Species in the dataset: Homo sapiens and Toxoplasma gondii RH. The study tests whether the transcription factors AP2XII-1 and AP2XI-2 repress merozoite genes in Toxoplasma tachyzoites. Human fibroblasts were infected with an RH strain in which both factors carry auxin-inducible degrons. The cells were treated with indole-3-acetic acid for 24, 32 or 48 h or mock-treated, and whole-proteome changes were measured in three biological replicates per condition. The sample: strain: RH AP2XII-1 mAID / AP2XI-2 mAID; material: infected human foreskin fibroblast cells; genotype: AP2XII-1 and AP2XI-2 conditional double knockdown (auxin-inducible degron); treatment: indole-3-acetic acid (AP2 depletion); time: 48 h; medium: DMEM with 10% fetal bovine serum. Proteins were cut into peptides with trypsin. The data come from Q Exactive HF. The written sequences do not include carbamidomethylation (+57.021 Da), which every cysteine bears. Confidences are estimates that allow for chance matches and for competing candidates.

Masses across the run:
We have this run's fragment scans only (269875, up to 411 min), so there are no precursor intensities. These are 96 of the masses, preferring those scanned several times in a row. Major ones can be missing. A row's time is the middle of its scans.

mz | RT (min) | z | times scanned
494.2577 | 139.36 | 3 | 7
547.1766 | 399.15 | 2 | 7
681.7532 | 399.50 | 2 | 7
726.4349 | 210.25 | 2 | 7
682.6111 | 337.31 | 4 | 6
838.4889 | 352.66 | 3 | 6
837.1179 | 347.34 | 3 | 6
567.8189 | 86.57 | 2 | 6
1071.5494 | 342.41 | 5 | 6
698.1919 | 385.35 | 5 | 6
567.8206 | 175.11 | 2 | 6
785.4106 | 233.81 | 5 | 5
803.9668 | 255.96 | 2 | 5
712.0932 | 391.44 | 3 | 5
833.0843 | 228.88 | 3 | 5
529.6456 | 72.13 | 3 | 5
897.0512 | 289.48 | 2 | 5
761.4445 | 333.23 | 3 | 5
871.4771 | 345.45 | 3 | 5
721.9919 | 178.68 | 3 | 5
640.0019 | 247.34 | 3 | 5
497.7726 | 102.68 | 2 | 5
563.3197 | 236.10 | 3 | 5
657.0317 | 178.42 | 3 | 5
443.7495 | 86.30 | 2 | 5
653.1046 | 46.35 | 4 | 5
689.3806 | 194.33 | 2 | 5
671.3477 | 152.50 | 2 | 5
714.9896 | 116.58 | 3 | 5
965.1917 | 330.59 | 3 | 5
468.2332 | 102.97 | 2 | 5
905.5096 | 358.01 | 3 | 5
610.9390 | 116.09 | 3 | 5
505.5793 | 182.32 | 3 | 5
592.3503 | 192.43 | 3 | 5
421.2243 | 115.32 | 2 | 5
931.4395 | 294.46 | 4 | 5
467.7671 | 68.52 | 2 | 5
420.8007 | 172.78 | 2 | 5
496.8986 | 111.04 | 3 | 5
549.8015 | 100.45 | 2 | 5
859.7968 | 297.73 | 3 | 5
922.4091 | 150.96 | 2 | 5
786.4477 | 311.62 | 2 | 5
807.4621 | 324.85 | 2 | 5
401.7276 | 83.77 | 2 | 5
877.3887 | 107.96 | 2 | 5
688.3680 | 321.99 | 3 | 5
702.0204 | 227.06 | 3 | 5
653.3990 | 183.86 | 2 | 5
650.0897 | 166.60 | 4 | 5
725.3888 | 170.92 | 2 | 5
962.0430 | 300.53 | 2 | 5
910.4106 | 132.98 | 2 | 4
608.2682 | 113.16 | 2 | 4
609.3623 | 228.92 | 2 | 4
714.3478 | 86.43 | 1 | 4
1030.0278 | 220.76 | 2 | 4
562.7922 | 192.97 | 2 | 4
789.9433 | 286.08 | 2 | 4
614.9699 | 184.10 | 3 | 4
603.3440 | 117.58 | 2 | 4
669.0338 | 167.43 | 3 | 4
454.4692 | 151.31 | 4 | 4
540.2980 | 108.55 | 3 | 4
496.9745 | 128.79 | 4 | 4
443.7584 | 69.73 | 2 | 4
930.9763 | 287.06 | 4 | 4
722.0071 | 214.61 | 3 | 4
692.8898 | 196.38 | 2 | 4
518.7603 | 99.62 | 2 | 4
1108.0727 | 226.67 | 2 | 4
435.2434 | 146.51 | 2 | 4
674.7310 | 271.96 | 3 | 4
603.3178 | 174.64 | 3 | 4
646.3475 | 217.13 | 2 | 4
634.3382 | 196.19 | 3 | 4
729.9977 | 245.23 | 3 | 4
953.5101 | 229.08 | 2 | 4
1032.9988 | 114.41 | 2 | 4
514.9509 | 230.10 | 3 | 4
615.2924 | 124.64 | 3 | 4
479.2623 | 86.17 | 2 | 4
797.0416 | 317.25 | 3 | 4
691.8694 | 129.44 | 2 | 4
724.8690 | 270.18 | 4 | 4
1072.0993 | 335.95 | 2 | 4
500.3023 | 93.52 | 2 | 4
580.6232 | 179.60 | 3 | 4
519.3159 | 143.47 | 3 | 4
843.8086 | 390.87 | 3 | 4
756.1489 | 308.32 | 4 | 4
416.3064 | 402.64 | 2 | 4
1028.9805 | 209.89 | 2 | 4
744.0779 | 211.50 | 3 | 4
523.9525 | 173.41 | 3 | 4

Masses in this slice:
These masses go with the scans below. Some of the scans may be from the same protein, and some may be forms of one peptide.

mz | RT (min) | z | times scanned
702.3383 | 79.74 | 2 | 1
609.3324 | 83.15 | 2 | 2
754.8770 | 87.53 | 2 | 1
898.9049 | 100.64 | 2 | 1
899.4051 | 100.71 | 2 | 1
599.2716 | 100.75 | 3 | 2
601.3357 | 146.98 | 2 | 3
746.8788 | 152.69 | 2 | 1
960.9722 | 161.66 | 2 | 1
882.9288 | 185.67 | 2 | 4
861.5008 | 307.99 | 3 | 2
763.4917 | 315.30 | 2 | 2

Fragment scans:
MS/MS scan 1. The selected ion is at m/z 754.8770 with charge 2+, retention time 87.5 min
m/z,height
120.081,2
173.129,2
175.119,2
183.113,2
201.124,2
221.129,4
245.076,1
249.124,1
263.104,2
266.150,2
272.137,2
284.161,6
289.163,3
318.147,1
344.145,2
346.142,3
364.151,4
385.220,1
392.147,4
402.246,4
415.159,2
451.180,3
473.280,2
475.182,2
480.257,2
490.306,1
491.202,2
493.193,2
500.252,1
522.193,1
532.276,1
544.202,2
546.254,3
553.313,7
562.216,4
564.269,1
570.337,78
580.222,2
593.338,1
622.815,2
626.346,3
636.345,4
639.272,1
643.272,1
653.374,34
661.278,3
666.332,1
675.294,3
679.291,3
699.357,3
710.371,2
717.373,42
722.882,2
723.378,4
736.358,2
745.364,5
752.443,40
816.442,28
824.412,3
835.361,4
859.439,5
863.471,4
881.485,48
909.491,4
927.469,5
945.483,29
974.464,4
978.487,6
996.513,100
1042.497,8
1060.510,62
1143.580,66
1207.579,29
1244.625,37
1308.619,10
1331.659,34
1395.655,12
Peak annotations:
175.119  y1
289.163  y2
402.246  y3
473.280  y4
570.337  y5
717.373  y6
816.442  y7
945.483  y8
1060.510  y9
1207.579  y10
1308.619  y11
1395.655  y12
201.124  b2
564.269  b5
272.137  y2-NH3
385.220  y3-NH3
553.313  y5-NH3
653.374  y6-CH4SO
752.443  y7-CH4SO
881.485  y8-CH4SO
927.469  y8-H2O
996.513  y9-CH4SO
1042.497  y9-H2O
1143.580  y10-CH4SO
1244.625  y11-CH4SO
1331.659  y12-CH4SO
183.113  b2-H2O
284.161  b3-H2O
546.254  b5-H2O
675.294  b6-H2O
173.129  a2
221.129  internal TF-CO
245.076  internal DE
249.124  internal TF
263.104  internal FD
344.145  internal DEV
346.142  internal TFD-H2O
364.151  internal TFD
392.147  internal FDE
451.180  internal STFD
493.193  internal TFDE
120.081  immonium F
Candidate peptides: {"ISTFDEVM[Oxidation]PALNR": "99%"}

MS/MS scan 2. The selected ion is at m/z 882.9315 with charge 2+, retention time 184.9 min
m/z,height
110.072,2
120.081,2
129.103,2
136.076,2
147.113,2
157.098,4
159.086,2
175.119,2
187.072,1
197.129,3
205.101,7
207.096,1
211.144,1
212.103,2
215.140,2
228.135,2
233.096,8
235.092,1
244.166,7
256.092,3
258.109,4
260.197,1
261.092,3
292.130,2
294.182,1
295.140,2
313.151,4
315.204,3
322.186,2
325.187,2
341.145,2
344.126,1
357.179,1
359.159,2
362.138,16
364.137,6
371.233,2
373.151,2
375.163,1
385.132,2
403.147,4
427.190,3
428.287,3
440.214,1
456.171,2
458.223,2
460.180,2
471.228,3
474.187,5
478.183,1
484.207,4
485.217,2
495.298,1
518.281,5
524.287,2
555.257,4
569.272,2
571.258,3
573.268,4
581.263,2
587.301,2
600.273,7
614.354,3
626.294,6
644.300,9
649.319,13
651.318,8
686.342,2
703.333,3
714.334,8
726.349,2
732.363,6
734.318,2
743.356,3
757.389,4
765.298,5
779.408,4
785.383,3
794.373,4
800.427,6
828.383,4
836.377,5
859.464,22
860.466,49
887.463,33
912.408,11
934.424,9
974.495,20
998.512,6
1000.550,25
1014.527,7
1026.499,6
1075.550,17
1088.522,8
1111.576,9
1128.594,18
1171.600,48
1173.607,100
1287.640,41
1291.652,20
Peak annotations:
147.113  y1
244.166  y2
315.204  y3
428.287  y4
614.354  y6
800.427  y7
887.463  y8
1000.550  y9
1128.594  y10
403.147  b4
474.187  b5
765.298  b7
129.103  y1-H2O
1111.576  y10-NH3
256.092  b3-H2O
385.132  b4-H2O
456.171  b5-H2O
258.109  internal GEA
359.159  internal TGEA
373.151  internal WAD
136.076  immonium Y
Candidate peptides: {"DTGEAYQISWADLAPK": "99%"}

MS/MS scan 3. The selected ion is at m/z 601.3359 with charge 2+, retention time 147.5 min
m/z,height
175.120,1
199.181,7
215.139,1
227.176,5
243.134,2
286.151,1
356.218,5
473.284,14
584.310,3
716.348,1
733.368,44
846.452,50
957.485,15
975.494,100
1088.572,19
Peak annotations:
175.120  y1
473.284  y4
733.368  y6
846.452  y7
975.494  y8
1088.572  y9
227.176  b2
356.218  b3
286.151  y2-NH3
957.485  y8-H2O
199.181  a2
215.139  internal LE-CO
243.134  internal LE
Candidate peptides: {"LLELMEGIQR": "99%"}

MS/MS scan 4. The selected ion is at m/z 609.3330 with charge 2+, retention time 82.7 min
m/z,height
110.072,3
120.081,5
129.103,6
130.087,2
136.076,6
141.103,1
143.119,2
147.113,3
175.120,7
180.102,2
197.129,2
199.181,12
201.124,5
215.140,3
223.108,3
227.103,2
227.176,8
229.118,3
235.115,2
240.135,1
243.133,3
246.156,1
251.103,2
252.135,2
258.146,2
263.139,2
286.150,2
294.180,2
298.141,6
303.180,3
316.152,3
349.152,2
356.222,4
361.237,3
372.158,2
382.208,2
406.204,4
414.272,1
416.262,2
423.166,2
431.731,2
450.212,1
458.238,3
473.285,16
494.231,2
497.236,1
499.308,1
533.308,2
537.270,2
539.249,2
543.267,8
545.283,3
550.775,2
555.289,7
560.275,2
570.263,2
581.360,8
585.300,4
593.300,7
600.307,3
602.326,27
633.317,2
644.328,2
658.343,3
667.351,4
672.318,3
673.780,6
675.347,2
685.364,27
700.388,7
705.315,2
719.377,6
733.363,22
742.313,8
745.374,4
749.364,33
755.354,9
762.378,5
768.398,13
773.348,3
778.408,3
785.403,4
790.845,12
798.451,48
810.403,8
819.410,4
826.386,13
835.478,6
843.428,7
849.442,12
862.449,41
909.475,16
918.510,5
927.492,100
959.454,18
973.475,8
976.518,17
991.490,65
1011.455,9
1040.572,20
Against scan 3, the neutral mass is about 15.99 Da heavier. The peaks in common include that scan's b2, b3, y1 and y4. Moved by the same mass: scan 3's y6 to 749.364, y7 to 862.449, y8 to 991.490.
Peak annotations:
175.120  y1
303.180  y2
416.262  y3
473.285  y4
602.326  y5
749.364  y6
862.449  y7
431.731  y7(2+)
991.490  y8
227.176  b2
356.222  b3
745.374  b6
286.150  y2-NH3
585.300  y5-NH3
685.364  y6-CH4SO
798.451  y7-CH4SO
927.492  y8-CH4SO
973.475  y8-H2O
1040.572  y9-CH4SO
199.181  a2
Candidate peptides: {"LLELM[Oxidation]EGIQR": "99%"}

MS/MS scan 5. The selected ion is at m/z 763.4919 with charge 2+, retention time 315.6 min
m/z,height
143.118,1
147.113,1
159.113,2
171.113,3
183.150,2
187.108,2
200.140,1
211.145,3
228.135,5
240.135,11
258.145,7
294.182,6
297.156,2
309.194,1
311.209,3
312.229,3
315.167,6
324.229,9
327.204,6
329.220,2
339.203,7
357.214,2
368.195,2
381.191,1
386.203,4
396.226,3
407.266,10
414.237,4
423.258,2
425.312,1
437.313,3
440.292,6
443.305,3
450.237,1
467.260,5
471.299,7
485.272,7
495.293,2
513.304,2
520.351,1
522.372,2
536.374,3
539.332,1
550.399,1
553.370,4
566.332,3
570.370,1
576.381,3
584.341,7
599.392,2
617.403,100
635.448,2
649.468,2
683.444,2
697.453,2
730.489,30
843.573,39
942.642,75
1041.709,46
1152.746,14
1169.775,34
Peak annotations:
147.113  y1
294.182  y2
407.266  y3
520.351  y4
617.403  y5
730.489  y6
843.573  y7
942.642  y8
1041.709  y9
1169.775  y10
171.113  b2
258.145  b3
357.214  b4
485.272  b5
584.341  b6
1152.746  y10-NH3
240.135  b3-H2O
339.203  b4-H2O
467.260  b5-H2O
566.332  b6-H2O
143.118  a2
329.220  a4
159.113  internal SV-CO
183.150  internal IP-CO
187.108  internal SV
200.140  internal VQ-CO
211.145  internal IP
228.135  internal VQ
297.156  internal SVQ-H2O
312.229  internal VVI
315.167  internal SVQ
324.229  internal IIP
327.204  internal VQV
386.203  internal ASVQ
414.237  internal SVQV
425.312  internal VVII
437.313  internal IIPI
471.299  internal PILF
Candidate peptides: {"VASVQVVIIPILFK": "99%"}

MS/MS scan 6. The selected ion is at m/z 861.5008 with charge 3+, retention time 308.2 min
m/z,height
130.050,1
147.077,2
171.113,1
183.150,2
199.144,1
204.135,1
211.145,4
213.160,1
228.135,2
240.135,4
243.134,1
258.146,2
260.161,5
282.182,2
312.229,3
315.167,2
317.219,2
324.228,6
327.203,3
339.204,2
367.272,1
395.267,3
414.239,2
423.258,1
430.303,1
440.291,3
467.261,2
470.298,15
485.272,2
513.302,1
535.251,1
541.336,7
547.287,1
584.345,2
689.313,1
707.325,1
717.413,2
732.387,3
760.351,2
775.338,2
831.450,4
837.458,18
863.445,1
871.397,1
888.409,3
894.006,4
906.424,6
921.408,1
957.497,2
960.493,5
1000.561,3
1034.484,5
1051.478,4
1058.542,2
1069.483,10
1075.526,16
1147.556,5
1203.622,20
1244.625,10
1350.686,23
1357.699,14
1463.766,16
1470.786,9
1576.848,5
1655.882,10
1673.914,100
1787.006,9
Compared with scan 5, the neutral mass is about 1056.51 Da heavier. Recurring here: that scan's b2, b3, b5 and b6. Shifted by that mass: scan 5's y1 to 1203.622 (y11 here), y2 to 1350.686 (y12 here), y3 to 1463.766 (y13 here), y4 to 1576.848 (y14 here), y5 to 1673.914 (y15 here).
Peak annotations:
204.135  y2
317.219  y3
430.303  y4
717.413  y7
831.450  y8
960.493  y9
1075.526  y10
1203.622  y11
1350.686  y12
1463.766  y13
732.387  y13(2+)
1576.848  y14
1673.914  y15
837.458  y15(2+)
1787.006  y16
894.006  y16(2+)
171.113  b2
258.146  b3
485.272  b5
584.345  b6
541.336  y5-H2O
1655.882  y15-H2O
240.135  b3-H2O
339.204  b4-H2O
467.261  b5-H2O
183.150  internal IP-CO
199.144  internal VV
211.145  internal IP
213.160  internal VI
228.135  internal VQ
243.134  internal EI
312.229  internal VVI
315.167  internal SVQ
324.228  internal IIP
327.203  internal VQV
Candidate peptides: {"VASVQVVIIPILFKDENTGEILGK": "99%"}

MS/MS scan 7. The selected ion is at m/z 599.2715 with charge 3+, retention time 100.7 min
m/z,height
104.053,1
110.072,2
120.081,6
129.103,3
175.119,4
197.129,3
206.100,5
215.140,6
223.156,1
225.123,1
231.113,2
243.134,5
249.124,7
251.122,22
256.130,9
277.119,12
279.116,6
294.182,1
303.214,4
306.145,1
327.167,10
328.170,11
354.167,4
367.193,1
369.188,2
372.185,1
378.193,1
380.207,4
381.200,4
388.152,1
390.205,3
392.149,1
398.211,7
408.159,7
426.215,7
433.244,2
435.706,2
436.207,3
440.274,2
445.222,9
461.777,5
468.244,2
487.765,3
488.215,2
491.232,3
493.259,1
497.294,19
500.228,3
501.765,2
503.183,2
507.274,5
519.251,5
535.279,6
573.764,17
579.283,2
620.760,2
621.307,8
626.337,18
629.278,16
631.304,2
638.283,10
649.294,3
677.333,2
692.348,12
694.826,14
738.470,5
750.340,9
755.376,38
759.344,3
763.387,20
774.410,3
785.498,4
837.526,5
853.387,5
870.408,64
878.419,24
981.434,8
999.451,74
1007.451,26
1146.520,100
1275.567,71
Peak annotations:
175.119  y1
303.214  y2
440.274  y3
497.294  y4
626.337  y5
755.376  y6
378.193  y6(2+)
870.408  y7
435.706  y7(2+)
999.451  y8
500.228  y8(2+)
1146.520  y9
573.764  y9(2+)
1275.567  y10
638.283  y10(2+)
694.826  y11(2+)
759.344  y12(2+)
279.116  b2
408.159  b3
369.188  y6-H2O(2+)
853.387  y7-NH3
981.434  y8-H2O
629.278  y10-H2O(2+)
750.340  y12-H2O(2+)
251.122  a2
215.140  internal EI-CO
225.123  internal EI-H2O
243.134  internal EI
249.124  internal FE-CO
277.119  internal FE
390.205  internal FEI
104.053  immonium M
110.072  immonium H
120.081  immonium F
Candidate peptides: {"MFEIEFEDEEGHKR": "99%"}
Probably mixed in: HLFHPEQLISGKEDAANNFAR, charge 4, m/z 599.31; its peaks: b4 535.279, y5 621.307, y6 692.348, y7 763.387, y9 1007.451

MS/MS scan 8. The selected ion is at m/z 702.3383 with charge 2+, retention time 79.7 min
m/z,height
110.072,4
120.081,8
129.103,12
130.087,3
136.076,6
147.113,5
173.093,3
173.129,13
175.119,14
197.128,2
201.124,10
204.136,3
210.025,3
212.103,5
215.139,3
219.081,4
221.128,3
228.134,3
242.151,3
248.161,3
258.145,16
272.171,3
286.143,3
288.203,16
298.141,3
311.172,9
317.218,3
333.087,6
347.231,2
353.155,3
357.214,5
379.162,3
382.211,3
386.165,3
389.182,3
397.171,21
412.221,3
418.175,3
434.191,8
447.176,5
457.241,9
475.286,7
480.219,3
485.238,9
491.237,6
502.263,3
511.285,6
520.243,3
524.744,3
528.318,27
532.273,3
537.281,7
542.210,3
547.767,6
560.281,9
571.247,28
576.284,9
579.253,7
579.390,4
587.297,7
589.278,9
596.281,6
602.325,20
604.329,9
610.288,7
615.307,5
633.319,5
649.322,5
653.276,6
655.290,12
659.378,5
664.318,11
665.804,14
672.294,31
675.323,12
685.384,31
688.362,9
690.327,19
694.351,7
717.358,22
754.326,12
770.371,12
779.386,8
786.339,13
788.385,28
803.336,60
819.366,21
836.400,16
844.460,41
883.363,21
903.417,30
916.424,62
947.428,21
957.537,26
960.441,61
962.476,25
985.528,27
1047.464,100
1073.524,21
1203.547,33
Peak annotations:
147.113  y1
434.191  y4
571.247  y5
672.294  y6
803.336  y7
916.424  y8
1047.464  y9
1203.547  y11
201.124  b2
258.145  b3
357.214  b4
129.103  y1-H2O
130.087  y1-NH3
173.129  a2
110.072  immonium H
Candidate peptides: {"SLGVMIMTHGDDK": "99%"}

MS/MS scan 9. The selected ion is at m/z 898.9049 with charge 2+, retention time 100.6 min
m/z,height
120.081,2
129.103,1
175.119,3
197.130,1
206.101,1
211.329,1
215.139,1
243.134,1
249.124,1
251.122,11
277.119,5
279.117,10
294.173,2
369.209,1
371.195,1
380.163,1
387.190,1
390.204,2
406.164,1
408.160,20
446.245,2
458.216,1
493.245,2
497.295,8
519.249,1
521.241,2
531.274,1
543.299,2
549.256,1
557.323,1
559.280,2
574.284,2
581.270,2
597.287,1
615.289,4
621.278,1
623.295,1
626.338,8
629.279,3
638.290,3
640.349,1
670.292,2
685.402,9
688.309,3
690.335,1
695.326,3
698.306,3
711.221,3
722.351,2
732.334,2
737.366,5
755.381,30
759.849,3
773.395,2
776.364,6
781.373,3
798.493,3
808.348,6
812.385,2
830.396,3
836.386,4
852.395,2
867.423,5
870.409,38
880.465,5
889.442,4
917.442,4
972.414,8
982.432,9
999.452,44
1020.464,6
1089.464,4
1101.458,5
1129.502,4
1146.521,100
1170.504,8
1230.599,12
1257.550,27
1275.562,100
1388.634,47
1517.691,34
Peak annotations:
175.119  y1
497.295  y4
626.338  y5
755.381  y6
870.409  y7
999.452  y8
1146.521  y9
1275.562  y10
638.290  y10(2+)
1517.691  y12
279.117  b2
408.160  b3
521.241  b4
737.366  y6-H2O
852.395  y7-H2O
982.432  y8-NH3
1129.502  y9-NH3
1257.550  y10-H2O
629.279  y10-H2O(2+)
251.122  a2
380.163  a3
215.139  internal EI-CO
243.134  internal EI
249.124  internal FE-CO
277.119  internal FE
390.204  internal FEI
406.164  internal EFE
519.249  internal FEIE
120.081  immonium F
Candidate peptides: {"MFEIEFEDEEGHKR selected as M+1": "99%"}

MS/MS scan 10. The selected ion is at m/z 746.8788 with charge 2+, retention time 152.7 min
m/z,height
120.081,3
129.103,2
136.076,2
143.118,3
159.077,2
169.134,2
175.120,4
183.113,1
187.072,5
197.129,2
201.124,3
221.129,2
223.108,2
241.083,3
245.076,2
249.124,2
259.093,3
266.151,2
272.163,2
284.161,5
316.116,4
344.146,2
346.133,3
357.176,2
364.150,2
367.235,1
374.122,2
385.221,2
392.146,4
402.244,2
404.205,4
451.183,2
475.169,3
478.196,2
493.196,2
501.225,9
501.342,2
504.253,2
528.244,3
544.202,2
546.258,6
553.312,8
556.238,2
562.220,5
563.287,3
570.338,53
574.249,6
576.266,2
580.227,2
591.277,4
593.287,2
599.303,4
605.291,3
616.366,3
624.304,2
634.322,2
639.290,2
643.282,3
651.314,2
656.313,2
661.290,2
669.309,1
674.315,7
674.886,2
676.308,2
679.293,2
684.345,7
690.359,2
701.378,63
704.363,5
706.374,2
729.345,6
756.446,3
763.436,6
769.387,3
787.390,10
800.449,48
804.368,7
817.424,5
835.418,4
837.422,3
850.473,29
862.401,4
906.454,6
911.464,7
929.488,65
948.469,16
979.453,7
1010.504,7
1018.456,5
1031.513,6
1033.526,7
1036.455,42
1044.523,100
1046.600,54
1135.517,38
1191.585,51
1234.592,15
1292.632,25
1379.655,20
Compared with scan 1, the neutral mass is about 16.00 Da lighter. Shared peaks include scan 1's b2, y1, y3 and y5. Shifted by that mass: scan 1's y6 to 701.378, y7 to 800.449, y8 to 929.488, y9 to 1044.523, y10 to 1191.585.
Peak annotations:
175.120  y1
402.244  y3
570.338  y5
701.378  y6
800.449  y7
929.488  y8
1044.523  y9
1191.585  y10
1292.632  y11
1379.655  y12
201.124  b2
385.221  y3-NH3
553.312  y5-NH3
684.345  y6-NH3
183.113  b2-H2O
284.161  b3-H2O
546.258  b5-H2O
221.129  internal TF-CO
245.076  internal DE
249.124  internal TF
344.146  internal DEV
364.150  internal TFD
392.146  internal FDE
451.183  internal STFD
493.196  internal TFDE
120.081  immonium F
Candidate peptides: {"ISTFDEVMPALNR": "99%"}

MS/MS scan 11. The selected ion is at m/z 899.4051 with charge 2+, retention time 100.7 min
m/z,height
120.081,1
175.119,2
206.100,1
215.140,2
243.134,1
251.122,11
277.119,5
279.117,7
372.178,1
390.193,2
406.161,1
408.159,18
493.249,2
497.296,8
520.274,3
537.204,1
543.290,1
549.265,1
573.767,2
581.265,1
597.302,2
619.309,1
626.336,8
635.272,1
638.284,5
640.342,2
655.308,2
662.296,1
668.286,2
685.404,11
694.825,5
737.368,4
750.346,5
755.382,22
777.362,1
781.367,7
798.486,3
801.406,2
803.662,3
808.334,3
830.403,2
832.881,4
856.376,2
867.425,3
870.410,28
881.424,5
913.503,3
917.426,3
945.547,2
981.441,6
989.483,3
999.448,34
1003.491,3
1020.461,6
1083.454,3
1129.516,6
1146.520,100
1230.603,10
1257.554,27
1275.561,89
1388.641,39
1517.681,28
Peak annotations:
175.119  y1
497.296  y4
626.336  y5
755.382  y6
870.410  y7
999.448  y8
1146.520  y9
573.767  y9(2+)
1275.561  y10
638.284  y10(2+)
1388.641  y11
694.825  y11(2+)
1517.681  y12
832.881  y13(2+)
279.117  b2
408.159  b3
737.368  y6-H2O
981.441  y8-H2O
1257.554  y10-H2O
750.346  y12-H2O(2+)
251.122  a2
215.140  internal EI-CO
243.134  internal EI
277.119  internal FE
372.178  internal EIE
406.161  internal EFE
120.081  immonium F
Candidate peptides: {"MFEIEFEDEEGHKR selected as M+2": "99%"}

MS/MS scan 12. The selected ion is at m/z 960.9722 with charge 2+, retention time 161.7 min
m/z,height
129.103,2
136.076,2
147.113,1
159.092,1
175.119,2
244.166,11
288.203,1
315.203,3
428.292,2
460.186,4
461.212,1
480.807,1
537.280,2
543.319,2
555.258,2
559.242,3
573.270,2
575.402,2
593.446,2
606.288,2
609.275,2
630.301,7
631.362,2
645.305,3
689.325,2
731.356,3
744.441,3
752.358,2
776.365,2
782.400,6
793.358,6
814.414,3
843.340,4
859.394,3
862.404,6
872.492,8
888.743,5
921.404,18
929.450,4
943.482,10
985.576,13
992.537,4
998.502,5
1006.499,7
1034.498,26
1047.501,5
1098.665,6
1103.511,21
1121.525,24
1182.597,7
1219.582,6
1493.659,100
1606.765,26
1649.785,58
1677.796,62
Relative to scan 2, this peptide measures about 156.08 Da heavier. The peaks in common include scan 2's y1, y2, y3 and y4. Shifted by that mass: scan 2's b4 to 559.242 (b5 here).
Peak annotations:
147.113  y1
244.166  y2
315.203  y3
428.292  y4
543.319  y5
1649.785  y15
559.242  b5
793.358  b7
921.404  b8
461.212  b8(2+)
1034.498  b9
1121.525  b10
1493.659  b13
1606.765  b14
1677.796  b15
129.103  y1-H2O
1103.511  b10-H2O
645.305  b11-H2O(2+)
1006.499  a9
460.186  internal SWAD
136.076  immonium Y
159.092  immonium W
Candidate peptides: {"RDTGEAYQISWADLAPK": "90%"}

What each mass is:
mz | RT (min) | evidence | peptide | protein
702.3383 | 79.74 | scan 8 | SLGVMIMTHGDDK | proline--tRNA ligase (A0A125YZ49)
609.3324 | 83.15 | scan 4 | LLELM[Oxidation]EGIQR | proline--tRNA ligase (A0A125YZ49)
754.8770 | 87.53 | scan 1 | ISTFDEVM[Oxidation]PALNR | proline--tRNA ligase (A0A125YZ49)
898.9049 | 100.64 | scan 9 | MFEIEFEDEEGHKR selected as M+1 | proline--tRNA ligase (A0A125YZ49)
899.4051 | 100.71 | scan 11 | MFEIEFEDEEGHKR selected as M+2 | proline--tRNA ligase (A0A125YZ49)
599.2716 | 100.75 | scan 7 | MFEIEFEDEEGHKR | proline--tRNA ligase (A0A125YZ49)
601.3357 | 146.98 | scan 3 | LLELMEGIQR | proline--tRNA ligase (A0A125YZ49)
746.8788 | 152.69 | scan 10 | ISTFDEVMPALNR | proline--tRNA ligase (A0A125YZ49)
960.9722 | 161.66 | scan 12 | RDTGEAYQISWADLAPK | proline--tRNA ligase (A0A125YZ49)
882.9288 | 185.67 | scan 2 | DTGEAYQISWADLAPK | proline--tRNA ligase (A0A125YZ49)
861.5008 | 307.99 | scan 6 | VASVQVVIIPILFKDENTGEILGK | proline--tRNA ligase (A0A125YZ49)
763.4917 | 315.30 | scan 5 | VASVQVVIIPILFK | proline--tRNA ligase (A0A125YZ49)

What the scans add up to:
- Scans 1, 2, 3, 4, 5, 6, 7, 8, 9, 10, 11 and 12: 8 peptides of proline--tRNA ligase (TGVEG_219850, A0A125YZ49, Toxoplasma gondii). These scans cover residues 569-582, 595-607, 615-638, 696-722 and 739-751 of its 830 residues.